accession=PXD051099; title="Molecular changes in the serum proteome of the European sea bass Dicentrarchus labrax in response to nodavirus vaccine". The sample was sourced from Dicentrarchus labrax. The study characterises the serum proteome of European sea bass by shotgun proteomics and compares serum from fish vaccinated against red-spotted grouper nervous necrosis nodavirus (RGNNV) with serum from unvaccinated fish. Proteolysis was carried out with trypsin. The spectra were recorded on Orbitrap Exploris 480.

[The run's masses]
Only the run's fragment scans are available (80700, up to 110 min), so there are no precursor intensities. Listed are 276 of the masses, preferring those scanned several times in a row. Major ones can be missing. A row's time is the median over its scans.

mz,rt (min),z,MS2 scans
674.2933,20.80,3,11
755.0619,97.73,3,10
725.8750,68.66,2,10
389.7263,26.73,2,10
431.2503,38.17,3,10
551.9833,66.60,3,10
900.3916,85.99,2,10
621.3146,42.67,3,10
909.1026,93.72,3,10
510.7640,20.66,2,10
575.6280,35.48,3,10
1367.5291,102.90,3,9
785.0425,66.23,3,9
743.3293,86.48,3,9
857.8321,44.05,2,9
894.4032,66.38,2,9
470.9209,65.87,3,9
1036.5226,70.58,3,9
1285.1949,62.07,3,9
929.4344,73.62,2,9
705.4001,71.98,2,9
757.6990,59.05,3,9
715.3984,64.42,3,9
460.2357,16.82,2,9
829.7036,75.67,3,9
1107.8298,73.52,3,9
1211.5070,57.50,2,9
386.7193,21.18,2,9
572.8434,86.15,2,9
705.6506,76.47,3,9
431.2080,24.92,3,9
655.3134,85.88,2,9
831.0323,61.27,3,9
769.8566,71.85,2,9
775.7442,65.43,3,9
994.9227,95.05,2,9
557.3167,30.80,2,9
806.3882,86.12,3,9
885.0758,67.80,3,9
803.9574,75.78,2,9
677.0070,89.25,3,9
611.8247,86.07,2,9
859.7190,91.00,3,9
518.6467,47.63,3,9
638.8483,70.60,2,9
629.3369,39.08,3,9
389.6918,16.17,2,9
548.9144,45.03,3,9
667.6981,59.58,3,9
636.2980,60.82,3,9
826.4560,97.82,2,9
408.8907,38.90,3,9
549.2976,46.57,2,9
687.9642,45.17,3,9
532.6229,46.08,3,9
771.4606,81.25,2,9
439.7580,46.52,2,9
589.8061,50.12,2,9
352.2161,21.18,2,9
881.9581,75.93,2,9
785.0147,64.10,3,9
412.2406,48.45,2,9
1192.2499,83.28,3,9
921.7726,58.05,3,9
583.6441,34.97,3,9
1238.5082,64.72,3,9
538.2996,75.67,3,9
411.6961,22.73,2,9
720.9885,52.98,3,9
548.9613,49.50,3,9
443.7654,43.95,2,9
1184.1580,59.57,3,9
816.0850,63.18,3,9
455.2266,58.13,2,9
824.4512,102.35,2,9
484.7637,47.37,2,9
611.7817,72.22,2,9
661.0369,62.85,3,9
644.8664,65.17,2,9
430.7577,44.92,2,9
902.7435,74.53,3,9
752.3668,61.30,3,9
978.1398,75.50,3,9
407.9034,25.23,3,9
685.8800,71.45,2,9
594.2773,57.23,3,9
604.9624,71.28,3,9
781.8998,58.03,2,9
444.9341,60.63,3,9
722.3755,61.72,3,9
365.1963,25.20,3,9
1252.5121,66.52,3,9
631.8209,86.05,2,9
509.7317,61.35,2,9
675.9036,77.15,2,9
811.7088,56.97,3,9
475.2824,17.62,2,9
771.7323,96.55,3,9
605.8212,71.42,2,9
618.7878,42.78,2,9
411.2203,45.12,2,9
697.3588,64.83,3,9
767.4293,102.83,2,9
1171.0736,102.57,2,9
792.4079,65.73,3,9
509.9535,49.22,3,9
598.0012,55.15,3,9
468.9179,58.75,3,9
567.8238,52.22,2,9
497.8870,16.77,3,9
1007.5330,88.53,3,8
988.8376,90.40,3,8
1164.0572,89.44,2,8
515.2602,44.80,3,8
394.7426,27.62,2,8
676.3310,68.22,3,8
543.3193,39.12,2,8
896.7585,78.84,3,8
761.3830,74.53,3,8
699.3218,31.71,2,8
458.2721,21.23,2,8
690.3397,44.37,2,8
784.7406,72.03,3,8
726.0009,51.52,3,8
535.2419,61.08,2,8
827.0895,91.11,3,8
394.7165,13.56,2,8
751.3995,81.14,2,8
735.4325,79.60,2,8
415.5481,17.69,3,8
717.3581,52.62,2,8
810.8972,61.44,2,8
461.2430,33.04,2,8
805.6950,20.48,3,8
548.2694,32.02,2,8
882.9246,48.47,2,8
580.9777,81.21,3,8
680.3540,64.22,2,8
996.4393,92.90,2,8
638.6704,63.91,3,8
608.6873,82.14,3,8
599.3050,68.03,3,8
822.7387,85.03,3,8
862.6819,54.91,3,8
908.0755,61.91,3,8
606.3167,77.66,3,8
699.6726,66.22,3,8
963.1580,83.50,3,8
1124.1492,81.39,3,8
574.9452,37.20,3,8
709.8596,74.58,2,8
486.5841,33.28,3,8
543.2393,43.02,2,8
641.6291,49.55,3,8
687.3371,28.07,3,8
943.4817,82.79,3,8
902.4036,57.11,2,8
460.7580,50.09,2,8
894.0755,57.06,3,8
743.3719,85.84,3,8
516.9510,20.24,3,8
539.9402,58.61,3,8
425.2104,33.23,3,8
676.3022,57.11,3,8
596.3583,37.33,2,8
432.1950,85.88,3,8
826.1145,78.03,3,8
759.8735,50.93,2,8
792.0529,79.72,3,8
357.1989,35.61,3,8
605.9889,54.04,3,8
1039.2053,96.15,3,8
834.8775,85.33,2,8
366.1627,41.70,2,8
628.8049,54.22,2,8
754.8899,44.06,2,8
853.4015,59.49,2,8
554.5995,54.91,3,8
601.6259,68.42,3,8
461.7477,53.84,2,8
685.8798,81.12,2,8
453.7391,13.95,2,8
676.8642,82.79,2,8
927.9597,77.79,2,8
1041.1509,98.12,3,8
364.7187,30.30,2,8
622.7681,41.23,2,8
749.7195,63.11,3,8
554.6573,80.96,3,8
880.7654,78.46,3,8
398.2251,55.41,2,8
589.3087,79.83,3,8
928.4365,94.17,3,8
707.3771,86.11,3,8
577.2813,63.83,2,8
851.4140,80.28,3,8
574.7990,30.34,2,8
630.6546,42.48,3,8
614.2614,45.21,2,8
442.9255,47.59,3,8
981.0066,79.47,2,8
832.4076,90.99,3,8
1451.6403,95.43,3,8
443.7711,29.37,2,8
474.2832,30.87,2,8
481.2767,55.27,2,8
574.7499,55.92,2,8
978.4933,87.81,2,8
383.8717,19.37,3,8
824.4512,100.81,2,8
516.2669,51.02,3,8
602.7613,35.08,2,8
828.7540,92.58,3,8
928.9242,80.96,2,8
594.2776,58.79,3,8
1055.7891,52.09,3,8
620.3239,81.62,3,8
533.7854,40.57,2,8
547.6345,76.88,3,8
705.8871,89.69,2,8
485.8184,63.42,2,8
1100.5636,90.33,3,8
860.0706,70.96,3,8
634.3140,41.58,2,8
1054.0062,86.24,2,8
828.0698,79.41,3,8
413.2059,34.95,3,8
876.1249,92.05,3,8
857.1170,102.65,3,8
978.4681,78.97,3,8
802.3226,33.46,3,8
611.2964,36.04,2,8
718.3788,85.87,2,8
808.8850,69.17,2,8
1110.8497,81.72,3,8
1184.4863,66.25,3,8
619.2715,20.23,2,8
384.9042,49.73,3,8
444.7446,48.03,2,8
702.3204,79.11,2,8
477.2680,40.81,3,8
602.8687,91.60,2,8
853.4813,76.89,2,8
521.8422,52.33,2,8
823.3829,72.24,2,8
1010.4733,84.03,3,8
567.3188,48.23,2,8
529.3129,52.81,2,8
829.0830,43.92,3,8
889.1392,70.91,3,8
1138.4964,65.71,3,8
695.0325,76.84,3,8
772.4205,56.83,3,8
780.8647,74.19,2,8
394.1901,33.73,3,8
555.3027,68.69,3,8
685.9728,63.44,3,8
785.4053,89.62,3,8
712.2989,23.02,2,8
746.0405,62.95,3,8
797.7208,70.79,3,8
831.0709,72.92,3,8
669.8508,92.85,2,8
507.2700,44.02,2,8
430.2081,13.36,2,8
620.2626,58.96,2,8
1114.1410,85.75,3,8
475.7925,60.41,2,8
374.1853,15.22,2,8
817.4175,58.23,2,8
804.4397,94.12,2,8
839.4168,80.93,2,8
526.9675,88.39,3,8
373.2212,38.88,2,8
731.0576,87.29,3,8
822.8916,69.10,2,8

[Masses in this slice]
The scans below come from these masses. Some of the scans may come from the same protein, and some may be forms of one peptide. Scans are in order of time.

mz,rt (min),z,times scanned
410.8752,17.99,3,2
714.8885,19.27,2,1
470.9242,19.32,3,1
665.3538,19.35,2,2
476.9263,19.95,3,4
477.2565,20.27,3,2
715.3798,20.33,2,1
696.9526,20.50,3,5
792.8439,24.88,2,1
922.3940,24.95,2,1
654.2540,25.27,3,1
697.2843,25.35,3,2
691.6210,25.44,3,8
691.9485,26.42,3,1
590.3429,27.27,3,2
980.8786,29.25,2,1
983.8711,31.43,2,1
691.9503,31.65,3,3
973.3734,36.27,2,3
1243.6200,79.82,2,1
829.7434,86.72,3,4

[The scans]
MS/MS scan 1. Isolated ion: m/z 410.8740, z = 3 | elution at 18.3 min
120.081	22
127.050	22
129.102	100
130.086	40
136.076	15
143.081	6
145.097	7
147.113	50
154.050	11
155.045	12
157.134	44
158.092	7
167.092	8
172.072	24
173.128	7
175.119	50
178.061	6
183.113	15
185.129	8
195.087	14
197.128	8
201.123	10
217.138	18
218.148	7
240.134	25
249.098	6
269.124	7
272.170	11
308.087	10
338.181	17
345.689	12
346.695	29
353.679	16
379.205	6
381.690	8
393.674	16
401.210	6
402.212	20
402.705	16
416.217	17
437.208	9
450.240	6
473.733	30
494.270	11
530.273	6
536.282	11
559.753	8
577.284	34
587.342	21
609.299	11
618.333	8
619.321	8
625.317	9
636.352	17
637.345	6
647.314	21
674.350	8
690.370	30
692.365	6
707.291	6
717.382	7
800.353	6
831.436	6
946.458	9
Explained peaks: 147.11: y1 +K; 218.15: y2 +A; 717.38: y6; 831.44: y7 +N; 416.22: y7^2; 946.46: y8 +D; 473.73: y8^2; 530.27: y9^2 +I; 172.07: b2 +GN; 129.10: y1-18; 130.09: y1-17; 201.12: y2-17; 155.05: b2-17
Top candidate: GNIDNDDRIAK
P(correct): 99%
Could also be: none in contention
Source protein: NTR domain-containing protein (A0A8C4F0G1)

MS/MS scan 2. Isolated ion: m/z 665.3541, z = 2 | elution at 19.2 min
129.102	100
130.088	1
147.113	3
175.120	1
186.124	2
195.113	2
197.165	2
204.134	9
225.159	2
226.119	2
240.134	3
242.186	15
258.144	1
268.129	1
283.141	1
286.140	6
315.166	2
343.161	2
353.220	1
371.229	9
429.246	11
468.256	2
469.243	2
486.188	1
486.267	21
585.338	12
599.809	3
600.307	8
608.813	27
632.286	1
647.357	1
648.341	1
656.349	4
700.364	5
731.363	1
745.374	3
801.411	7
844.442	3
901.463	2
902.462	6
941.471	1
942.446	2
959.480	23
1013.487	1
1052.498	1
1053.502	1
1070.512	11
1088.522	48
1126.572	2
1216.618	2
Explained peaks: 147.11: y1 +K; 204.13: y2 +G; 429.25: y4 +PQ; 486.27: y5 +G; 585.34: y6 +V; 700.36: y7 +D; 801.41: y8 +T; 902.46: y9 +T; 959.48: y10 +G; 1088.52: y11 +E; 1216.62: y12 +K; 608.81: y12^2; 242.19: b2 +IK; 371.23: b3 +E; 745.37: b7; 844.44: b8 +V; 901.46: b9 +G; 1126.57: b11 +PQ; 129.10: y1-18; 130.09: y1-17; 186.12: y2-18; 315.17: y3-17; 469.24: y5-17; 941.47: y10-18; 942.45: y10-17; 1070.51: y11-18; 599.81: y12-18^2; 225.16: b2-17; 353.22: b3-18; 656.35: prec-18^2; 226.12: internal PQ; 240.13: internal KE-18; 258.14: internal KE; 283.14: internal GPQ
Top candidate: IKEGTTDVGPQGK
P(correct): 99%
Could also be: none in contention
Source protein: NTR domain-containing protein (A0A8C4F0G1)

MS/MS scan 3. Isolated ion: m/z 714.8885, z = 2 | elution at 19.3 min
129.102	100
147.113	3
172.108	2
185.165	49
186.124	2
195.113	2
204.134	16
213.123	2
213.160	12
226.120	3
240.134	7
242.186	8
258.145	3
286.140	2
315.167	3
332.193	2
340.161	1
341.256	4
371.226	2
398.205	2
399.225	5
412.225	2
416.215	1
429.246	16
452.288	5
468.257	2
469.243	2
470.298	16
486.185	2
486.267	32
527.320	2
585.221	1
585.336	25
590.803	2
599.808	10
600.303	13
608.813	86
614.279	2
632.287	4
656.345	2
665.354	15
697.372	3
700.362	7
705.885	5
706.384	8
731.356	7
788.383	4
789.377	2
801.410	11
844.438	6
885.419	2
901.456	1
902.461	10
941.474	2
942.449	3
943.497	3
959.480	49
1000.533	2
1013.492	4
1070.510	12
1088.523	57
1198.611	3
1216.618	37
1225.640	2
Compared with scan 2, this peptide measures about 99.07 Da heavier. Recurring here: scan 2's y6, y7, y8, y9, y10, y11, y12 and y12^2. Shifted by that mass: that scan's b2 to 341.26 (b3 here), b3 to 470.30 (b4 here), b7 to 844.44 (b8 here), b9 to 1000.53 (b10 here), b11 to 1225.64 (b12 here).
Explained peaks: 147.11: y1 +K; 204.13: y2 +G; 332.19: y3 +Q; 429.25: y4 +P; 486.27: y5 +G; 585.34: y6 +V; 700.36: y7 +D; 801.41: y8 +T; 902.46: y9 +T; 959.48: y10 +G; 1088.52: y11 +E; 1216.62: y12 +K; 608.81: y12^2; 665.35: y13^2 +I; 213.16: b2 +VI; 341.26: b3 +K; 470.30: b4 +E; 527.32: b5 +G; 844.44: b8 +TTD; 1000.53: b10 +VG; 1225.64: b12 +PQ; 129.10: y1-18; 186.12: y2-18; 315.17: y3-17; 469.24: y5-17; 941.47: y10-18; 942.45: y10-17; 1070.51: y11-18; 1198.61: y12-18; 599.81: y12-18^2; 600.30: y12-17^2; 656.35: y13-18^2; 452.29: b4-18; 185.17: a2; 705.89: prec-18^2; 226.12: internal PQ; 240.13: internal KE-18; 242.19: internal IK; 258.15: internal KE; 340.16: internal GPQG; 371.23: internal IKE; 416.22: internal KEGT; 706.38: prec-18^2 M+1
Top candidate: VIKEGTTDVGPQGK
P(correct): 99%
Could also be: none in contention
Source protein: NTR domain-containing protein (A0A8C4F0G1)

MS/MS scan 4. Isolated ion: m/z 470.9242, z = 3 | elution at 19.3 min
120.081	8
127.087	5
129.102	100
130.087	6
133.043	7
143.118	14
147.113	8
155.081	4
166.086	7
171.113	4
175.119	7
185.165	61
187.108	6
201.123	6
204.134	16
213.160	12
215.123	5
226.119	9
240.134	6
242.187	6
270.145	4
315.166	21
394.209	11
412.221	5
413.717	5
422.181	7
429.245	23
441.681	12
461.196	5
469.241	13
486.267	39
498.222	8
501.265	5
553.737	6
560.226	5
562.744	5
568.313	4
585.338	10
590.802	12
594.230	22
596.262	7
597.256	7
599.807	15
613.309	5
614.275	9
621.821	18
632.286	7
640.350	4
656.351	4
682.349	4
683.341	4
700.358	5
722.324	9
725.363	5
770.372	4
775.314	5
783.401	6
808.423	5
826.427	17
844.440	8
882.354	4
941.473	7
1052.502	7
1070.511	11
Relative to scan 3, this peptide measures about 18.01 Da lighter. Shared peaks include scan 3's b2, y1, y2, y4, y5, y6 and y7. Moved by the same mass, divided by the ion's charge: that scan's b8 to 826.43, y8 to 783.40, y10 to 941.47, y11 to 1070.51, y12^2 to 599.81.
Explained peaks: 147.11: y1 +K; 204.13: y2 +G; 429.25: y4 +PQ; 215.12: y4^2; 486.27: y5 +G; 585.34: y6 +V; 700.36: y7 +D; 783.40: y8 +T[-18.0106]; 941.47: y10 +GT; 1070.51: y11 +E; 599.81: y12^2 +K; 656.35: y13^2 +I; 213.16: b2 +VI; 826.43: b8; 413.72: b8^2; 129.10: y1-18; 130.09: y1-17; 187.11: y2-17; 315.17: y3-17; 412.22: y4-17; 469.24: y5-17; 568.31: y6-17; 682.35: y7-18; 683.34: y7-17; 1052.50: y11-18; 590.80: y12-18^2; 808.42: b8-18; 185.17: a2; 127.09: internal GP-28; 155.08: internal GP; 226.12: internal PQ; 242.19: internal IK
Top candidate: VIKEGTT[-18.0106]DVGPQGK
P(correct): 50%
Could also be: VIKEGTTD[-18.0106]VGPQGK 20%; VIKEGT[-18.0106]TDVGPQGK 15%
Source protein: NTR domain-containing protein (A0A8C4F0G1)

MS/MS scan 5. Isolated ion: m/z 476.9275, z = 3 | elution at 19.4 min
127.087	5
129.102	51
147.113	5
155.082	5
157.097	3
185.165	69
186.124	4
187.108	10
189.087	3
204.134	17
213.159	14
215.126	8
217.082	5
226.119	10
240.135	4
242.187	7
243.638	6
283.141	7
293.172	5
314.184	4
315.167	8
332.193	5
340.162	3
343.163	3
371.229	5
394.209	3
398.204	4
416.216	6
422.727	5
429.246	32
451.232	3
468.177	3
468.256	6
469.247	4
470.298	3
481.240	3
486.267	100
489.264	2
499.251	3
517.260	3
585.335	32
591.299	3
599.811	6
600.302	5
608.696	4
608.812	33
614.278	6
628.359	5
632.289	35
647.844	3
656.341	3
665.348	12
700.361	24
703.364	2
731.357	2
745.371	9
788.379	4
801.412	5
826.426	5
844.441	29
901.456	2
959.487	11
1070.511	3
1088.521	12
The same neutral mass as scan 3, at another charge and at about the same time. Recurring here: that scan's y5, y6, y7, y8, y10, y11, y12^2 and y13^2.
Explained peaks: 147.11: y1 +K; 204.13: y2 +G; 332.19: y3 +Q; 429.25: y4 +P; 215.13: y4^2; 486.27: y5 +G; 243.64: y5^2; 585.34: y6 +V; 293.17: y6^2; 700.36: y7 +D; 801.41: y8 +T; 959.49: y10 +GT; 1088.52: y11 +E; 608.81: y12^2 +K; 665.35: y13^2 +I; 213.16: b2 +VI; 470.30: b4 +KE; 628.36: b6 +GT; 844.44: b8 +TD; 422.73: b8^2; 129.10: y1-18; 186.12: y2-18; 187.11: y2-17; 314.18: y3-18; 315.17: y3-17; 1070.51: y11-18; 599.81: y12-18^2; 600.30: y12-17^2; 826.43: b8-18; 185.17: a2; 127.09: internal GP-28; 155.08: internal GP; 157.10: internal VG; 189.09: internal TD-28; 217.08: internal TD; 226.12: internal PQ; 242.19: internal IK; 283.14: internal GPQ; 340.16: internal GPQG; 371.23: internal IKE; 416.22: internal KEGT
Top candidate: VIKEGTTDVGPQGK
P(correct): 99%
Could also be: none in contention
Source protein: NTR domain-containing protein (A0A8C4F0G1)

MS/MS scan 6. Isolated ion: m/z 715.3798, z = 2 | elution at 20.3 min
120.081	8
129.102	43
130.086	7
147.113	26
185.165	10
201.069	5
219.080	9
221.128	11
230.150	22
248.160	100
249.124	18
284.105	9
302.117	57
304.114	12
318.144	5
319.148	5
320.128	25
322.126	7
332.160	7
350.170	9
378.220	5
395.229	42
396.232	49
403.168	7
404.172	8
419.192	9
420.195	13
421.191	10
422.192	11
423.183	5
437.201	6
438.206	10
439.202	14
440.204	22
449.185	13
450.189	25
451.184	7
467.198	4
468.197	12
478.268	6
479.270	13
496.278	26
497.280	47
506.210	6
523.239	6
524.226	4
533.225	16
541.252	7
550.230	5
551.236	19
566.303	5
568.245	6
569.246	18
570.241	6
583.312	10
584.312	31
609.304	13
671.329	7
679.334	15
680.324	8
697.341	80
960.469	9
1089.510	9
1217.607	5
Compared with scan 3, the neutral mass is about 0.98 Da heavier. Shared peaks include that scan's y1. Shifted by that mass, divided by the ion's charge: that scan's y10 to 960.47, y11 to 1089.51, y12 to 1217.61, y12^2 to 609.30.
Explained peaks: 147.11: y1 +K; 960.47: y10; 1089.51: y11 +E; 1217.61: y12 +K; 609.30: y12^2; 129.10: y1-18; 130.09: y1-17; 185.17: a2
Top candidate: VIKEGTTDVGPQ[+0.9840]GK
P(correct): 55%
Could also be: none in contention
Source protein: NTR domain-containing protein (A0A8C4F0G1), if the peptide is right

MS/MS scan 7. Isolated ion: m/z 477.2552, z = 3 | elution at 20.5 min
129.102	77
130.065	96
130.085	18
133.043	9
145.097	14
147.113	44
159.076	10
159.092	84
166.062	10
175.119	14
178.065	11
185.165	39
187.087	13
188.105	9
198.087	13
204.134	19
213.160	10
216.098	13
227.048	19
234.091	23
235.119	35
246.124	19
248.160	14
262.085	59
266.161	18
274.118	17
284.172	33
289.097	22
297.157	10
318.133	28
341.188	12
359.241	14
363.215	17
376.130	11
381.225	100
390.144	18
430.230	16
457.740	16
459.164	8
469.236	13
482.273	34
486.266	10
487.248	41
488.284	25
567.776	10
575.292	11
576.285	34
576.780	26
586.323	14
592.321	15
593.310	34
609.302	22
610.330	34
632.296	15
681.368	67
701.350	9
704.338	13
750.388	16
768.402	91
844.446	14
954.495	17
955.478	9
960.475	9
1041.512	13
Relative to scan 3, this peptide measures about 0.98 Da heavier. The peaks in common include that scan's b2, b8, y1 and y2. Moved by the same mass: that scan's y4 to 430.23, y5 to 487.25, y6 to 586.32, y7 to 701.35, y10 to 960.48.
Explained peaks: 147.11: y1 +K; 204.13: y2 +G; 430.23: y4 +PQ[+0.9840]; 487.25: y5 +G; 586.32: y6 +V; 701.35: y7 +D; 960.48: y10 +GTT; 609.30: y12^2 +KE; 213.16: b2 +VI; 844.45: b8; 129.10: y1-18; 130.09: y1-17; 185.17: a2
Top candidate: VIKEGTTDVGPQ[+0.9840]GK
P(correct): 98%
Could also be: none in contention
Source protein: NTR domain-containing protein (A0A8C4F0G1)

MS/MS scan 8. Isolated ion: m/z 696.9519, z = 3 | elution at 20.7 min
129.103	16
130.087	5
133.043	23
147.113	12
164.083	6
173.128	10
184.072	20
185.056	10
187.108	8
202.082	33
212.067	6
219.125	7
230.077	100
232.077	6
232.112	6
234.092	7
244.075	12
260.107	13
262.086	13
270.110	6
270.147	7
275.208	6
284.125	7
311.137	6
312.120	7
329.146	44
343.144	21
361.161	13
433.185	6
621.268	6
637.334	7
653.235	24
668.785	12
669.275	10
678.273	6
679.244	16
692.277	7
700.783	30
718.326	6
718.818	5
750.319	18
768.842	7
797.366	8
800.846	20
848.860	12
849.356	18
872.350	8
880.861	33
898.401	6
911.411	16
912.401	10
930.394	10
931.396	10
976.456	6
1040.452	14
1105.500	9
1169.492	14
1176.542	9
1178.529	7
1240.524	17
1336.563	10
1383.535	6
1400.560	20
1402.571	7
Explained peaks: 147.11: y1 +K; 275.21: y2 +K; 637.33: y5 +SM[+15.9949]Q; 797.37: y6 +C[+57.0215]; 911.41: y7 +N; 1040.45: y8 +E; 1169.49: y9 +E; 1240.52: y10 +A; 1400.56: y11 +C[+57.0215]; 700.78: y11^2; 750.32: y12^2 +V; 800.85: y13^2 +T; 880.86: y14^2 +C[+57.0215]; 930.39: y15^2 +V; 230.08: b2 +ND; 329.15: b3 +V; 129.10: y1-18; 130.09: y1-17; 976.46: y8-64; 1105.50: y9-64; 1336.56: y11-64; 1383.54: y11-17; 668.79: y11-64^2; 692.28: y11-17^2; 768.84: y13-64^2; 848.86: y14-64^2; 872.35: y14-17^2; 212.07: b2-18; 311.14: b3-18; 312.12: b3-17; 202.08: a2; 232.08: internal C[+57.0215]A; 232.11: internal VC[+57.0215]-28; 234.09: internal C[+57.0215]T-28; 244.08: internal C[+57.0215]T-18; 260.11: internal VC[+57.0215]; 262.09: internal C[+57.0215]T; 133.04: C(cam) immonium; 849.36: y14-64^2 M+1
Top candidate: NDVC[+57.0215]TVC[+57.0215]AEENC[+57.0215]SM[+15.9949]QKK
P(correct): 99%
Could also be: none in contention
Source protein: NTR domain-containing protein (A0A8C4F0G1)

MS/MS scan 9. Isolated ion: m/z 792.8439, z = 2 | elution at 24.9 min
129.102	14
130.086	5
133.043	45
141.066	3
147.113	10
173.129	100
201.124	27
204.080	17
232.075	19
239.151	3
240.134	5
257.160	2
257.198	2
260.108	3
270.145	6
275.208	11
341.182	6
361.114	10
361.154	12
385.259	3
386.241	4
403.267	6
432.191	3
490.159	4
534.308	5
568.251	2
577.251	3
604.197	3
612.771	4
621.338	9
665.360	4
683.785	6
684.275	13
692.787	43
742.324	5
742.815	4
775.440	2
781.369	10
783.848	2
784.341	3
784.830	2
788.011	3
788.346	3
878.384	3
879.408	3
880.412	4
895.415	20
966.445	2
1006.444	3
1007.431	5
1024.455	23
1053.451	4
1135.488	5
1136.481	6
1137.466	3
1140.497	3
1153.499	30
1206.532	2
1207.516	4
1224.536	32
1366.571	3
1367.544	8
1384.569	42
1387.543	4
Explained peaks: 147.11: y1 +K; 275.21: y2 +K; 403.27: y3 +Q; 534.31: y4 +M; 621.34: y5 +S; 781.37: y6 +C[+57.0215]; 895.42: y7 +N; 1024.46: y8 +E; 1153.50: y9 +E; 577.25: y9^2; 1224.54: y10 +A; 612.77: y10^2; 1384.57: y11 +C[+57.0215]; 692.79: y11^2; 742.32: y12^2 +V; 201.12: b2 +TV; 361.15: b3 +C[+57.0215]; 432.19: b4 +A; 129.10: y1-18; 130.09: y1-17; 257.20: y2-18; 385.26: y3-18; 386.24: y3-17; 878.38: y7-17; 1006.44: y8-18; 1007.43: y8-17; 1135.49: y9-18; 1136.48: y9-17; 568.25: y9-18^2; 1206.53: y10-18; 1207.52: y10-17; 1367.54: y11-17; 683.79: y11-18^2; 684.28: y11-17^2; 173.13: a2; 204.08: internal C[+57.0215]A-28; 232.08: internal C[+57.0215]A; 257.16: internal QK; 260.11: internal VC[+57.0215]; 490.16: internal C[+57.0215]AEE; 133.04: C(cam) immonium
Top candidate: TVC[+57.0215]AEENC[+57.0215]SMQKK
P(correct): 99%
Could also be: none in contention
Source protein: NTR domain-containing protein (A0A8C4F0G1)

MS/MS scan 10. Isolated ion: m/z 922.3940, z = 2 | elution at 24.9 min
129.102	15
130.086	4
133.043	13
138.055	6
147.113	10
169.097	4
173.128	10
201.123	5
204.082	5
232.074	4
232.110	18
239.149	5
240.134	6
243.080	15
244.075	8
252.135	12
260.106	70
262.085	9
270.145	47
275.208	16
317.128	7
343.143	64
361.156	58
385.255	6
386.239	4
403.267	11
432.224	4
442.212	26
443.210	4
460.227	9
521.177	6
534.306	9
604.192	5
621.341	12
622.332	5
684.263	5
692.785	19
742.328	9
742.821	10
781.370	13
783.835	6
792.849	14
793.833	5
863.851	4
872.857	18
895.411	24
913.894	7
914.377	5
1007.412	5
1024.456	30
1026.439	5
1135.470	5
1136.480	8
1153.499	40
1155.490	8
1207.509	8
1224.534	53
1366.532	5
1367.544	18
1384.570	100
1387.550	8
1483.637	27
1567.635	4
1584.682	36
Relative to scan 9, this peptide measures about 259.10 Da heavier. Shared peaks include that scan's y6, y7, y8, y9, y10, y11, y11^2 and y12^2. Shifted by that mass: scan 9's b2 to 460.23 (b4 here).
Explained peaks: 147.11: y1 +K; 275.21: y2 +K; 403.27: y3 +Q; 534.31: y4 +M; 621.34: y5 +S; 781.37: y6 +C[+57.0215]; 895.41: y7 +N; 1024.46: y8 +E; 1153.50: y9 +E; 1224.53: y10 +A; 1384.57: y11 +C[+57.0215]; 692.79: y11^2; 1483.64: y12 +V; 742.33: y12^2; 1584.68: y13 +T; 792.85: y13^2; 872.86: y14^2 +C[+57.0215]; 260.11: b2 +VC[+57.0215]; 361.16: b3 +T; 460.23: b4 +V; 129.10: y1-18; 130.09: y1-17; 385.26: y3-18; 386.24: y3-17; 1136.48: y9-17; 1207.51: y10-17; 1367.54: y11-17; 783.84: y13-18^2; 863.85: y14-18^2; 343.14: b3-18; 442.21: b4-18; 232.11: a2; 173.13: internal TV-28; 201.12: internal TV; 204.08: internal C[+57.0215]A-28; 232.07: internal C[+57.0215]A; 244.08: internal C[+57.0215]T-18; 262.09: internal C[+57.0215]T; 133.04: C(cam) immonium
Top candidate: VC[+57.0215]TVC[+57.0215]AEENC[+57.0215]SMQKK
P(correct): 99%
Could also be: none in contention
Source protein: NTR domain-containing protein (A0A8C4F0G1)

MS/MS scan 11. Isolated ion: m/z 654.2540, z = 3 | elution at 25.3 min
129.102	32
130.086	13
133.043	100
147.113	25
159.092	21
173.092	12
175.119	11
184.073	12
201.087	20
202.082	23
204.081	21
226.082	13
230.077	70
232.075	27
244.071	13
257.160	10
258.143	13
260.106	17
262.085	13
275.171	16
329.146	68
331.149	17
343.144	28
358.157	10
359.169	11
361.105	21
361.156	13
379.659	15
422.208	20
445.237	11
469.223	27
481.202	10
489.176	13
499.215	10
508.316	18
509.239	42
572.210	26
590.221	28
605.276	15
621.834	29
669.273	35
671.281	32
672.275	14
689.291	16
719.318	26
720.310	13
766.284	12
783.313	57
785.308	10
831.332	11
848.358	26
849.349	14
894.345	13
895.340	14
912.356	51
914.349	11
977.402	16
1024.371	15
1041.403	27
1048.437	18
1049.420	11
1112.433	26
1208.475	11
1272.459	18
Against scan 8, the neutral mass is about 128.09 Da lighter. Shared peaks include that scan's b2, b3 and y1. Shifted by that mass: that scan's y5 to 509.24 (y4 here), y6 to 669.27 (y5 here), y7 to 783.31 (y6 here), y8 to 912.36 (y7 here), y9 to 1041.40 (y8 here).
Explained peaks: 147.11: y1 +K; 275.17: y2 +Q; 422.21: y3 +M[+15.9949]; 509.24: y4 +S; 669.27: y5 +C[+57.0215]; 783.31: y6 +N; 912.36: y7 +E; 1041.40: y8 +E; 1112.43: y9 +A; 1272.46: y10 +C[+57.0215]; 230.08: b2 +ND; 329.15: b3 +V; 489.18: b4 +C[+57.0215]; 590.22: b5 +T; 689.29: b6 +V; 129.10: y1-18; 130.09: y1-17; 257.16: y2-18; 258.14: y2-17; 445.24: y4-64; 605.28: y5-64; 719.32: y6-64; 766.28: y6-17; 848.36: y7-64; 894.35: y7-18; 977.40: y8-64; 1024.37: y8-17; 1048.44: y9-64; 1208.48: y10-64; 572.21: b5-18; 671.28: b6-18; 202.08: a2; 173.09: internal AE-28; 201.09: internal AE; 204.08: internal C[+57.0215]A-28; 232.08: internal C[+57.0215]A; 260.11: internal VC[+57.0215]; 262.09: internal C[+57.0215]T; 343.14: internal VC[+57.0215]T-18; 361.16: internal VC[+57.0215]T; 133.04: C(cam) immonium
Top candidate: NDVC[+57.0215]TVC[+57.0215]AEENC[+57.0215]SM[+15.9949]QK
P(correct): 99%
Could also be: none in contention
Source protein: NTR domain-containing protein (A0A8C4F0G1)

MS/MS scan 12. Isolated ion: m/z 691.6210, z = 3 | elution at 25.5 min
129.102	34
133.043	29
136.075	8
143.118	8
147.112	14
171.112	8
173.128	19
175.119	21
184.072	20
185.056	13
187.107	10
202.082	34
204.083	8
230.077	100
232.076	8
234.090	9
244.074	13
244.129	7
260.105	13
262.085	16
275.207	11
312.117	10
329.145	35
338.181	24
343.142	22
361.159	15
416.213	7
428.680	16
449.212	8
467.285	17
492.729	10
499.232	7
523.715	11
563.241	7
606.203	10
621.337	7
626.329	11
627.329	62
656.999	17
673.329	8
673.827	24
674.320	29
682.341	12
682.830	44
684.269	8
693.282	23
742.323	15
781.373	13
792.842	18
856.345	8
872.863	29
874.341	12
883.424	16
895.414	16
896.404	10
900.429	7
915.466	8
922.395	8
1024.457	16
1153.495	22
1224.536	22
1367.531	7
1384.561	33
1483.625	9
Compared with scan 8, this peptide measures about 15.99 Da lighter. Shared peaks include that scan's b2, b3, y1 and y2. Moved by the same mass: that scan's y5 to 621.34, y6 to 781.37, y7 to 895.41, y8 to 1024.46, y9 to 1153.50.
Explained peaks: 147.11: y1 +K; 275.21: y2 +K; 621.34: y5 +SMQ; 781.37: y6 +C[+57.0215]; 895.41: y7 +N; 1024.46: y8 +E; 1153.50: y9 +E; 1224.54: y10 +A; 1384.56: y11 +C[+57.0215]; 1483.63: y12 +V; 742.32: y12^2; 792.84: y13^2 +T; 872.86: y14^2 +C[+57.0215]; 922.40: y15^2 +V; 230.08: b2 +ND; 329.15: b3 +V; 129.10: y1-18; 1367.53: y11-17; 684.27: y11-17^2; 312.12: b3-17; 202.08: a2; 133.04: C(cam) immonium
Top candidate: NDVC[+57.0215]TVC[+57.0215]AEENC[+57.0215]SMQKK
P(correct): 99%
Could also be: none in contention
Source protein: NTR domain-containing protein (A0A8C4F0G1)

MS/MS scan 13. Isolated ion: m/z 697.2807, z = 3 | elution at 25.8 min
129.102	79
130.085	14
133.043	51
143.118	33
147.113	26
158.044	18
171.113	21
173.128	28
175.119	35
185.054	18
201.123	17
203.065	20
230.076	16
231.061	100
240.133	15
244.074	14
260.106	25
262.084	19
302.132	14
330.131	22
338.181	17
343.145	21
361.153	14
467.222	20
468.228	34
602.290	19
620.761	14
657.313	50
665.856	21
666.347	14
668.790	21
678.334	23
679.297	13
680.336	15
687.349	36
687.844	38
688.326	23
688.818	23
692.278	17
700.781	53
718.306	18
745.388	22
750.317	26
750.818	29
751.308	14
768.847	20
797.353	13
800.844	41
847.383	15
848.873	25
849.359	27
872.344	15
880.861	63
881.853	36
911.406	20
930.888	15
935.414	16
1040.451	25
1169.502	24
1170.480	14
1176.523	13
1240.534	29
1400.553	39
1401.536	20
Against scan 8, the neutral mass is about 0.99 Da heavier. Shared peaks include that scan's y8, y9, y10, y11, y11^2, y12^2, y13^2 and y14^2. Moved by the same mass: that scan's b2 to 231.06, b3 to 330.13.
Explained peaks: 147.11: y1 +K; 797.35: y6; 911.41: y7 +N; 1040.45: y8 +E; 1169.50: y9 +E; 1240.53: y10 +A; 620.76: y10^2; 1400.55: y11 +C[+57.0215]; 700.78: y11^2; 750.32: y12^2 +V; 800.84: y13^2 +T; 880.86: y14^2 +C[+57.0215]; 231.06: b2 +N[+0.9840]D; 330.13: b3 +V; 129.10: y1-18; 130.09: y1-17; 668.79: y11-64^2; 692.28: y11-17^2; 768.85: y13-64^2; 872.34: y14-17^2; 203.07: a2; 302.13: a3; 343.15: internal VC[+57.0215]T-18; 361.15: internal VC[+57.0215]T; 133.04: C(cam) immonium; 750.82: y12^2 M+1
Top candidate: N[+0.9840]DVC[+57.0215]TVC[+57.0215]AEENC[+57.0215]SM[+15.9949]QKK
P(correct): 95%
Could also be: none in contention
Source protein: NTR domain-containing protein (A0A8C4F0G1)

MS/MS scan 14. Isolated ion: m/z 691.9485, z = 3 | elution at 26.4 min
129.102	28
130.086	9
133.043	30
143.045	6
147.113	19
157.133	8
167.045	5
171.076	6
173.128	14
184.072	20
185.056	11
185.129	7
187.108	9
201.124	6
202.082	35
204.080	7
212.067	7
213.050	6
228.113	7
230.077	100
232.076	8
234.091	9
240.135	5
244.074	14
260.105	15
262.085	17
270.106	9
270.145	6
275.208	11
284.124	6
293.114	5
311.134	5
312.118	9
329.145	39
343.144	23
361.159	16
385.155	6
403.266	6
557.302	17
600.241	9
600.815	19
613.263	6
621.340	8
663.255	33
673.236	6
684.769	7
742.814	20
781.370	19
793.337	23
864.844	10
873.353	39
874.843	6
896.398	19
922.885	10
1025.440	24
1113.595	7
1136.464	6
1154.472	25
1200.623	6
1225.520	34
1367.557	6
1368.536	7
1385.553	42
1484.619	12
Relative to scan 12, the neutral mass is about 0.98 Da heavier. The peaks in common include that scan's b2, b3, y1, y2, y5 and y6. Moved by the same mass: scan 12's y7 to 896.40, y8 to 1025.44, y9 to 1154.47, y10 to 1225.52, y11 to 1385.55.
Explained peaks: 147.11: y1 +K; 275.21: y2 +K; 403.27: y3 +Q; 621.34: y5 +SM; 781.37: y6 +C[+57.0215]; 896.40: y7 +N[+0.9840]; 1025.44: y8 +E; 1154.47: y9 +E; 1225.52: y10 +A; 613.26: y10^2; 1385.55: y11 +C[+57.0215]; 1484.62: y12 +V; 742.81: y12^2; 793.34: y13^2 +T; 873.35: y14^2 +C[+57.0215]; 922.89: y15^2 +V; 230.08: b2 +ND; 329.15: b3 +V; 129.10: y1-18; 130.09: y1-17; 1136.46: y9-18; 1368.54: y11-17; 684.77: y11-17^2; 864.84: y14-17^2; 212.07: b2-18; 213.05: b2-17; 311.13: b3-18; 312.12: b3-17; 202.08: a2; 173.13: internal TV-28; 201.12: internal TV; 204.08: internal C[+57.0215]A-28; 232.08: internal C[+57.0215]A; 234.09: internal C[+57.0215]T-28; 244.07: internal C[+57.0215]T-18; 260.11: internal VC[+57.0215]; 262.09: internal C[+57.0215]T; 133.04: C(cam) immonium
Top candidate: NDVC[+57.0215]TVC[+57.0215]AEEN[+0.9840]C[+57.0215]SMQKK
P(correct): 99%
Could also be: none in contention
Source protein: NTR domain-containing protein (A0A8C4F0G1)

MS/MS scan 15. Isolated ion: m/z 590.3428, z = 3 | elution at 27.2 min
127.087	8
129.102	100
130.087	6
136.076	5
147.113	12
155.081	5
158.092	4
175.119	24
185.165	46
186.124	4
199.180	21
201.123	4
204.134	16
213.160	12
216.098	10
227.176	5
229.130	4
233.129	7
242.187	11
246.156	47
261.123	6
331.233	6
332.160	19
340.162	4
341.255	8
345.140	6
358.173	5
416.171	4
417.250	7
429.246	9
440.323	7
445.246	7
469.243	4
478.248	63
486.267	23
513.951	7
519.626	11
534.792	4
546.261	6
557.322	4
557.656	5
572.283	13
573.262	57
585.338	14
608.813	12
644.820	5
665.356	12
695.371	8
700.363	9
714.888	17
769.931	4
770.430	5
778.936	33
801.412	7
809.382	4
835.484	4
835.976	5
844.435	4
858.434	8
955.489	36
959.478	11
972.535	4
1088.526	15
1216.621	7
Against scan 3, this peptide measures about 340.24 Da heavier. Shared peaks include scan 3's y6, y7, y8, y10, y11, y12, y12^2 and y13^2.
Explained peaks: 147.11: y1 +K; 204.13: y2 +G; 429.25: y4 +PQ; 486.27: y5 +G; 585.34: y6 +V; 700.36: y7 +D; 801.41: y8 +T; 959.48: y10 +GT; 1088.53: y11 +E; 1216.62: y12 +K; 608.81: y12^2; 665.36: y13^2 +I; 714.89: y14^2 +V; 778.94: y15^2 +K; 519.63: y15^3; 835.48: y16^2 +L; 557.32: y16^3; 213.16: b2 +VL; 341.26: b3 +K; 440.32: b4 +V; 129.10: y1-18; 130.09: y1-17; 186.12: y2-18; 469.24: y5-17; 769.93: y15-18^2; 770.43: y15-17^2; 185.17: a2; 340.16: internal GPQG; 557.66: y16^3 M+1
Top candidate: VLKVIKEGTTDVGPQGK
P(correct): 99%
Could also be: none in contention
Source protein: NTR domain-containing protein (A0A8C4F0G1)

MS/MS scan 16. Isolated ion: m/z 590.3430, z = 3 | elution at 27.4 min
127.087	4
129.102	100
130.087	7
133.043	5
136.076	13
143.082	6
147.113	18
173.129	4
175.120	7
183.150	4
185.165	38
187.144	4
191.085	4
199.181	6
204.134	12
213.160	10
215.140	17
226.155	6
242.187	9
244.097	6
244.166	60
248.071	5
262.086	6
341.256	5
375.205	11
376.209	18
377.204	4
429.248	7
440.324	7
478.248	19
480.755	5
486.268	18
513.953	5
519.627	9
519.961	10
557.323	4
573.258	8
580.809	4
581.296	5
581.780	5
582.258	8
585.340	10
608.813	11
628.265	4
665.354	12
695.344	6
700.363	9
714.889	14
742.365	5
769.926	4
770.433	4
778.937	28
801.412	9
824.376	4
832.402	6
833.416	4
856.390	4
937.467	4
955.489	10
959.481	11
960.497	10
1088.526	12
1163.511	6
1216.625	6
The same precursor as scan 15 and at about the same time. Shared peaks include scan 15's y11, y12, y12^2, y13^2, y14^2, y15^2, y15^3 and y16^3.
Explained peaks: 147.11: y1 +K; 204.13: y2 +G; 429.25: y4 +PQ; 486.27: y5 +G; 585.34: y6 +V; 700.36: y7 +D; 801.41: y8 +T; 959.48: y10 +GT; 1088.53: y11 +E; 1216.63: y12 +K; 608.81: y12^2; 665.35: y13^2 +I; 714.89: y14^2 +V; 778.94: y15^2 +K; 519.63: y15^3; 557.32: y16^3 +L; 213.16: b2 +VL; 341.26: b3 +K; 440.32: b4 +V; 129.10: y1-18; 130.09: y1-17; 769.93: y15-18^2; 185.17: a2; 519.96: y15^3 M+1; 770.43: y15-18^2 M+1
Top candidate: VLKVIKEGTTDVGPQGK
P(correct): 99%
Could also be: none in contention
Source protein: NTR domain-containing protein (A0A8C4F0G1)

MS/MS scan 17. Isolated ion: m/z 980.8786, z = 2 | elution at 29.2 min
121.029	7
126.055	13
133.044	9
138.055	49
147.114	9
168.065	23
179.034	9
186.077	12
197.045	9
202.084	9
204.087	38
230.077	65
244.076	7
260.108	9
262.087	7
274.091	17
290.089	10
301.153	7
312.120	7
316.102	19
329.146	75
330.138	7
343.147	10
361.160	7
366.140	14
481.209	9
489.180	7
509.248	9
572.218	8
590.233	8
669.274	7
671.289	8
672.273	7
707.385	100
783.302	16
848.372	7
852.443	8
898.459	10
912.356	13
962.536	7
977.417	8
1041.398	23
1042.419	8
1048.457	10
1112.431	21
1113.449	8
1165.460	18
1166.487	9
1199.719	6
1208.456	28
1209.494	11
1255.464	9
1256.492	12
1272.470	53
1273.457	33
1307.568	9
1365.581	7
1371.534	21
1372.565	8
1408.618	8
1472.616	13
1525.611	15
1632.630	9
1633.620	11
Same neutral mass as scan 11, in a different charge state, but 4 min later. Recurring here: scan 11's y1, y4, y5, y6, y7, y8, y9 and y10.
Explained peaks: 147.11: y1 +K; 509.25: y4 +SM[+15.9949]Q; 669.27: y5 +C[+57.0215]; 783.30: y6 +N; 912.36: y7 +E; 1041.40: y8 +E; 1112.43: y9 +A; 1272.47: y10 +C[+57.0215]; 1371.53: y11 +V; 1632.63: y13 +C[+57.0215]T; 230.08: b2 +ND; 329.15: b3 +V; 489.18: b4 +C[+57.0215]; 590.23: b5 +T; 312.12: b3-17; 572.22: b5-18; 671.29: b6-18; 672.27: b6-17; 202.08: a2; 301.15: a3; 133.04: C(cam) immonium
Top candidate: NDVC[+57.0215]TVC[+57.0215]AEENC[+57.0215]SM[+15.9949]QK
P(correct): 99%
Could also be: none in contention
Source protein: NTR domain-containing protein (A0A8C4F0G1)

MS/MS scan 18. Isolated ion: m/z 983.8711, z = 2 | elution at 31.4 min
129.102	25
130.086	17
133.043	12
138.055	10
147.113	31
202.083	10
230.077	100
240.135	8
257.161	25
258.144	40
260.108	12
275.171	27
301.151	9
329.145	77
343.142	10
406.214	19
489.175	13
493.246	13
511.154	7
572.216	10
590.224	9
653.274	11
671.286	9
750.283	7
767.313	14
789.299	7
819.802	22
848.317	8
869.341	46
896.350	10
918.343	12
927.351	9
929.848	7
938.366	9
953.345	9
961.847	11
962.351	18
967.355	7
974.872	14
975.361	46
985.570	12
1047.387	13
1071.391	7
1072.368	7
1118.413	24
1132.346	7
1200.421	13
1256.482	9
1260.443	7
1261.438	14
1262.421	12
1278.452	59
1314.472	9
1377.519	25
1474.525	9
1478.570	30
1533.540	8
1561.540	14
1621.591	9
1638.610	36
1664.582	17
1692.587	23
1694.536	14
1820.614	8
Against scan 17, the neutral mass is about 5.98 Da heavier. The peaks in common include that scan's b2, b3, b4, b5 and y1. Shifted by that mass: that scan's y8 to 1047.39, y9 to 1118.41, y10 to 1278.45, y11 to 1377.52, y13 to 1638.61.
Explained peaks: 147.11: y1 +K; 275.17: y2 +Q; 406.21: y3 +M; 493.25: y4 +S; 653.27: y5 +C[+57.0215]; 767.31: y6 +N; 896.35: y7 +E; 1047.39: y8 +E[+21.9819]; 1118.41: y9 +A; 1278.45: y10 +C[+57.0215]; 1377.52: y11 +V; 1478.57: y12 +T; 1638.61: y13 +C[+57.0215]; 819.80: y13^2; 869.34: y14^2 +V; 230.08: b2 +ND; 329.15: b3 +V; 489.18: b4 +C[+57.0215]; 590.22: b5 +T; 1071.39: b9; 1200.42: b10 +E; 1314.47: b11 +N; 1474.53: b12 +C[+57.0215]; 1561.54: b13 +S; 1692.59: b14 +M; 1820.61: b15 +Q; 129.10: y1-18; 130.09: y1-17; 257.16: y2-18; 258.14: y2-17; 750.28: y6-17; 1260.44: y10-18; 1261.44: y10-17; 1621.59: y13-17; 918.34: y15-17^2; 572.22: b5-18; 671.29: b6-18; 202.08: a2; 301.15: a3; 1533.54: a13; 1664.58: a14; 974.87: prec-18^2; 975.36: prec-17^2; 260.11: internal VC[+57.0215]; 133.04: C(cam) immonium
Top candidate: NDVC[+57.0215]TVC[+57.0215]AEENC[+57.0215]SMQK and a sodium ion in place of a proton (+21.982 Da), position not fixed by the fragments
P(correct): 90%
Could also be: none in contention
Source protein: NTR domain-containing protein (A0A8C4F0G1)

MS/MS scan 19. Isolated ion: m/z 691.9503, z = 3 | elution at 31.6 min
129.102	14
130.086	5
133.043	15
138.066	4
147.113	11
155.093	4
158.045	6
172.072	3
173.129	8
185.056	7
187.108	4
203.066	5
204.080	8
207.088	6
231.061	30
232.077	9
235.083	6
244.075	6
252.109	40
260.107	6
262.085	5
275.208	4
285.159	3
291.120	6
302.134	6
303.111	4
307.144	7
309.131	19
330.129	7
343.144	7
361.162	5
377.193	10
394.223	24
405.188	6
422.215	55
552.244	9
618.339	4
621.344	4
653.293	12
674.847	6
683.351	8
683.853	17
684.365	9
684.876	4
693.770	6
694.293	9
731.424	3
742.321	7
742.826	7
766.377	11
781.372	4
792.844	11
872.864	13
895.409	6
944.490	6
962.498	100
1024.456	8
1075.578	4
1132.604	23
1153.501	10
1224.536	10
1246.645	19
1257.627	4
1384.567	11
Same precursor as scan 14, but 5 min later. A modification may sit on another residue here, which would move the fragments between the two sites. Recurring here: that scan's y1, y2, y5 and y6.
Explained peaks: 147.11: y1 +K; 275.21: y2 +K; 621.34: y5 +SMQ; 781.37: y6 +C[+57.0215]; 895.41: y7 +N; 1024.46: y8 +E; 1153.50: y9 +E; 1224.54: y10 +A; 1384.57: y11 +C[+57.0215]; 742.32: y12^2 +V; 792.84: y13^2 +T; 872.86: y14^2 +C[+57.0215]; 231.06: b2 +N[+0.9840]D; 330.13: b3 +V; 129.10: y1-18; 130.09: y1-17; 203.07: a2; 302.13: a3; 133.04: C(cam) immonium; 742.83: y12^2 M+1
Top candidate: N[+0.9840]DVC[+57.0215]TVC[+57.0215]AEENC[+57.0215]SMQKK
P(correct): 95%
Could also be: none in contention
Source protein: NTR domain-containing protein (A0A8C4F0G1)

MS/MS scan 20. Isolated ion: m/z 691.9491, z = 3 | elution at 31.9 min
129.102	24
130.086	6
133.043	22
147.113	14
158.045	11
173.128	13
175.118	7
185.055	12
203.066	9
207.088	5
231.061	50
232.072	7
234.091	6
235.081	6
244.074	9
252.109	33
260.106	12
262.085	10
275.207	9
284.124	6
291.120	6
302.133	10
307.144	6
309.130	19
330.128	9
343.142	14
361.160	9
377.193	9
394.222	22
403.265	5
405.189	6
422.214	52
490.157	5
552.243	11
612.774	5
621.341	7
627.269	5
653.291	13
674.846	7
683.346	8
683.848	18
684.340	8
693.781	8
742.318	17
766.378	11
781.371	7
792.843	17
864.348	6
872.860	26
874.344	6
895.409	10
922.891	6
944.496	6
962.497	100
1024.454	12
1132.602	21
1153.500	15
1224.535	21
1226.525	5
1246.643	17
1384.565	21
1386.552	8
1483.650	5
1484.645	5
Same precursor as scan 14, but 5 min later. A modification may sit on another residue here, which would move the fragments between the two sites. The peaks in common include scan 14's y1, y2, y3, y5 and y6.
Explained peaks: 147.11: y1 +K; 275.21: y2 +K; 403.27: y3 +Q; 621.34: y5 +SM; 781.37: y6 +C[+57.0215]; 895.41: y7 +N; 1024.45: y8 +E; 1153.50: y9 +E; 1224.54: y10 +A; 612.77: y10^2; 1384.57: y11 +C[+57.0215]; 1483.65: y12 +V; 742.32: y12^2; 792.84: y13^2 +T; 872.86: y14^2 +C[+57.0215]; 231.06: b2 +N[+0.9840]D; 330.13: b3 +V; 490.16: b4 +C[+57.0215]; 129.10: y1-18; 130.09: y1-17; 864.35: y14-17^2; 203.07: a2; 302.13: a3; 133.04: C(cam) immonium; 1484.65: y12 M+1
Top candidate: N[+0.9840]DVC[+57.0215]TVC[+57.0215]AEENC[+57.0215]SMQKK
P(correct): 95%
Could also be: none in contention
Source protein: NTR domain-containing protein (A0A8C4F0G1)

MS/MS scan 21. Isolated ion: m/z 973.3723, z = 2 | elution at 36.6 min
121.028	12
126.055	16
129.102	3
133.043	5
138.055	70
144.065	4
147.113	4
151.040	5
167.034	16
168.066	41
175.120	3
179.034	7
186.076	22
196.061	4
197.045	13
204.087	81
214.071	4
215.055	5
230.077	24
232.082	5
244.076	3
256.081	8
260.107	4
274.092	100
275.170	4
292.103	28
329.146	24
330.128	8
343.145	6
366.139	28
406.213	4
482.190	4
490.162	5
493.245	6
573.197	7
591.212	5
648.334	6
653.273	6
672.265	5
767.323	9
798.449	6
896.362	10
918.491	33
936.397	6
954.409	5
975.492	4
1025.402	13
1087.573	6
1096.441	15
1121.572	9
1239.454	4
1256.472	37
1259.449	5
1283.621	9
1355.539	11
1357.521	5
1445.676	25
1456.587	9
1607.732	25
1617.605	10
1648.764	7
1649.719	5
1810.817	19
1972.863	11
Compared with scan 14, this peptide measures about 128.09 Da lighter. Recurring here: that scan's y1. Shifted by that mass: that scan's y3 to 275.17 (y2 here), y5 to 493.25 (y4 here), y6 to 653.27 (y5 here).
Explained peaks: 147.11: y1 +K; 275.17: y2 +Q; 406.21: y3 +M; 493.25: y4 +S; 653.27: y5 +C[+57.0215]; 767.32: y6 +N; 896.36: y7 +E; 1025.40: y8 +E; 1096.44: y9 +A; 1256.47: y10 +C[+57.0215]; 1355.54: y11 +V; 1456.59: y12 +T; 330.13: b3 +N[+0.9840]DV; 490.16: b4 +C[+57.0215]; 591.21: b5 +T; 129.10: y1-18; 1239.45: y10-17; 573.20: b5-18; 672.27: b6-18; 133.04: C(cam) immonium
Top candidate: N[+0.9840]DVC[+57.0215]TVC[+57.0215]AEENC[+57.0215]SMQK
P(correct): 60%
Could also be: none in contention
Source protein: NTR domain-containing protein (A0A8C4F0G1), if the peptide is right

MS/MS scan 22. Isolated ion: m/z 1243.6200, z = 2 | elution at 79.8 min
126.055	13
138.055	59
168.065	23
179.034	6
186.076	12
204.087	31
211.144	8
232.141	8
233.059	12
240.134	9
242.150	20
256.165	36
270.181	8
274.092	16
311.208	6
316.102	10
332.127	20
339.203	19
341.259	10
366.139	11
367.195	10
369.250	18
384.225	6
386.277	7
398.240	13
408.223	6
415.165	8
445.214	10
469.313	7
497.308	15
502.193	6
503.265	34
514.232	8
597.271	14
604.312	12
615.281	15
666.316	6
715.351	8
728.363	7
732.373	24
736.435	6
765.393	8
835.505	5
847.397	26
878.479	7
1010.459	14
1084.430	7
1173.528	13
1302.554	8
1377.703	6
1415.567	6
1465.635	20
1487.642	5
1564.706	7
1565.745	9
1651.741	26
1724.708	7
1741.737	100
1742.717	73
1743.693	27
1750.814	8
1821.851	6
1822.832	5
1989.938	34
Explained peaks: 503.27: y4; 604.31: y5 +T; 732.37: y6 +Q; 847.40: y7 +D; 1010.46: y8 +Y; 1173.53: y9 +Y; 1302.55: y10 +E; 1465.64: y11 +Y; 1564.71: y12 +V; 1651.74: y13 +S; 1750.81: y14 +V; 1821.85: y15 +A; 1989.94: y17 +PA; 256.17: b3 +VGV; 369.25: b4 +L; 497.31: b5 +Q; 736.44: b8 +PAA; 835.51: b9 +V; 715.35: y6-17; 469.31: a5; 240.13: internal PAA; 242.15: internal AAV; 270.18: internal GVL; 339.20: internal LQP; 398.24: internal GVLQ
Top candidate: VGVLQPAAVSVYEYYDQTPC[+57.0215]VK
P(correct): 99%
Could also be: none in contention
Source protein: NTR domain-containing protein (A0A8C4F0G1)

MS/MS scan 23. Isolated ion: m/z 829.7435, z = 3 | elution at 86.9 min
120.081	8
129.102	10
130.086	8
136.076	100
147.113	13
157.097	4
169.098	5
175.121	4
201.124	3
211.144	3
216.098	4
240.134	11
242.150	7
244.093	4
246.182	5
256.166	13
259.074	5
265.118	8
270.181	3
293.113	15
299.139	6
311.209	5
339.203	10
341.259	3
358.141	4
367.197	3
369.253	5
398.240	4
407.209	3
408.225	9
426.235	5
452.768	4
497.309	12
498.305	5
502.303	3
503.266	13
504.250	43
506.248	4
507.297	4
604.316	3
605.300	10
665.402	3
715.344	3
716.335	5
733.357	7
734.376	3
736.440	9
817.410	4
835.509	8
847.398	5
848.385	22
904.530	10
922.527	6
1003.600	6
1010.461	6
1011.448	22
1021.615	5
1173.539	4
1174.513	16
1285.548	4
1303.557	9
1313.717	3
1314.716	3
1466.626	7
Against scan 22, this peptide measures about 0.98 Da heavier. The peaks in common include that scan's b3, b4, b5, b8, b9, y4 and y5. Moved by the same mass: that scan's y6 to 733.36, y7 to 848.39, y8 to 1011.45, y9 to 1174.51, y10 to 1303.56.
Explained peaks: 147.11: y1 +K; 246.18: y2 +V; 503.27: y4 +PC[+57.0215]; 604.32: y5 +T; 733.36: y6 +Q[+0.9840]; 848.39: y7 +D; 1011.45: y8 +Y; 1174.51: y9 +Y; 1303.56: y10 +E; 1466.63: y11 +Y; 157.10: b2 +VG; 256.17: b3 +V; 369.25: b4 +L; 497.31: b5 +Q; 665.40: b7 +PA; 736.44: b8 +A; 835.51: b9 +V; 922.53: b10 +S; 1021.62: b11 +V; 1313.72: b13 +YE; 130.09: y1-17; 715.34: y6-18; 716.34: y6-17; 1285.55: y10-18; 904.53: b10-18; 1003.60: b11-18; 129.10: a2; 341.26: a4; 169.10: internal PA; 240.13: internal PAA; 242.15: internal LQ; 265.12: internal YE-28; 270.18: internal GVL; 293.11: internal YE; 339.20: internal LQP; 398.24: internal GVLQ; 426.24: internal PAAVS; 136.08: Y immonium; 1314.72: b13 M+1
Top candidate: VGVLQPAAVSVYEYYDQ[+0.9840]TPC[+57.0215]VK
P(correct): 50%
Could also be: none in contention
Source protein: NTR domain-containing protein (A0A8C4F0G1), if the peptide is right

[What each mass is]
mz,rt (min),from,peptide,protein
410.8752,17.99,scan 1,GNIDNDDRIAK,NTR domain-containing protein (A0A8C4F0G1)
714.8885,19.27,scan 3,VIKEGTTDVGPQGK,NTR domain-containing protein (A0A8C4F0G1)
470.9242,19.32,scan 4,VIKEGTT[-18.0106]DVGPQGK (site uncertain),NTR domain-containing protein (A0A8C4F0G1)
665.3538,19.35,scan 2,IKEGTTDVGPQGK,NTR domain-containing protein (A0A8C4F0G1)
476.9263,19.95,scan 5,VIKEGTTDVGPQGK,NTR domain-containing protein (A0A8C4F0G1)
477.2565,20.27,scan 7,VIKEGTTDVGPQ[+0.9840]GK,NTR domain-containing protein (A0A8C4F0G1)
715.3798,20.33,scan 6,VIKEGTTDVGPQ[+0.9840]GK (uncertain),"NTR domain-containing protein (A0A8C4F0G1), if the peptide is right"
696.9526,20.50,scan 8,NDVC[+57.0215]TVC[+57.0215]AEENC[+57.0215]SM[+15.9949]QKK,NTR domain-containing protein (A0A8C4F0G1)
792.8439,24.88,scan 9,TVC[+57.0215]AEENC[+57.0215]SMQKK,NTR domain-containing protein (A0A8C4F0G1)
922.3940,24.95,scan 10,VC[+57.0215]TVC[+57.0215]AEENC[+57.0215]SMQKK,NTR domain-containing protein (A0A8C4F0G1)
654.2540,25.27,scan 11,NDVC[+57.0215]TVC[+57.0215]AEENC[+57.0215]SM[+15.9949]QK,NTR domain-containing protein (A0A8C4F0G1)
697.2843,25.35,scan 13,N[+0.9840]DVC[+57.0215]TVC[+57.0215]AEENC[+57.0215]SM[+15.9949]QKK,NTR domain-containing protein (A0A8C4F0G1)
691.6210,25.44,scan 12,NDVC[+57.0215]TVC[+57.0215]AEENC[+57.0215]SMQKK,NTR domain-containing protein (A0A8C4F0G1)
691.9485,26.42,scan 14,NDVC[+57.0215]TVC[+57.0215]AEEN[+0.9840]C[+57.0215]SMQKK,NTR domain-containing protein (A0A8C4F0G1)
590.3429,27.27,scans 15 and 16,VLKVIKEGTTDVGPQGK,NTR domain-containing protein (A0A8C4F0G1)
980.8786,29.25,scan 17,NDVC[+57.0215]TVC[+57.0215]AEENC[+57.0215]SM[+15.9949]QK,NTR domain-containing protein (A0A8C4F0G1)
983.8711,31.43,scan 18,"NDVC[+57.0215]TVC[+57.0215]AEENC[+57.0215]SMQK plus a sodium ion in place of a proton (+21.982 Da), site not determined",NTR domain-containing protein (A0A8C4F0G1)
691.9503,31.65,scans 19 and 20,N[+0.9840]DVC[+57.0215]TVC[+57.0215]AEENC[+57.0215]SMQKK,NTR domain-containing protein (A0A8C4F0G1)
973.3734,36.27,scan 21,N[+0.9840]DVC[+57.0215]TVC[+57.0215]AEENC[+57.0215]SMQK (uncertain),"NTR domain-containing protein (A0A8C4F0G1), if the peptide is right"
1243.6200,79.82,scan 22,VGVLQPAAVSVYEYYDQTPC[+57.0215]VK,NTR domain-containing protein (A0A8C4F0G1)
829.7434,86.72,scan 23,VGVLQPAAVSVYEYYDQ[+0.9840]TPC[+57.0215]VK (uncertain),"NTR domain-containing protein (A0A8C4F0G1), if the peptide is right"

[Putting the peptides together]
- Scans 1, 2, 3, 4, 5, 7, 8, 9, 10, 11, 12, 13, 14, 15, 16, 17, 18, 19, 20 and 22: 9 peptides of NTR domain-containing protein (A0A8C4F0G1). These scans cover residues 268-289, 306-333 and 367-383 of its 425 residues. Scans 6, 21 and 23 may belong here too.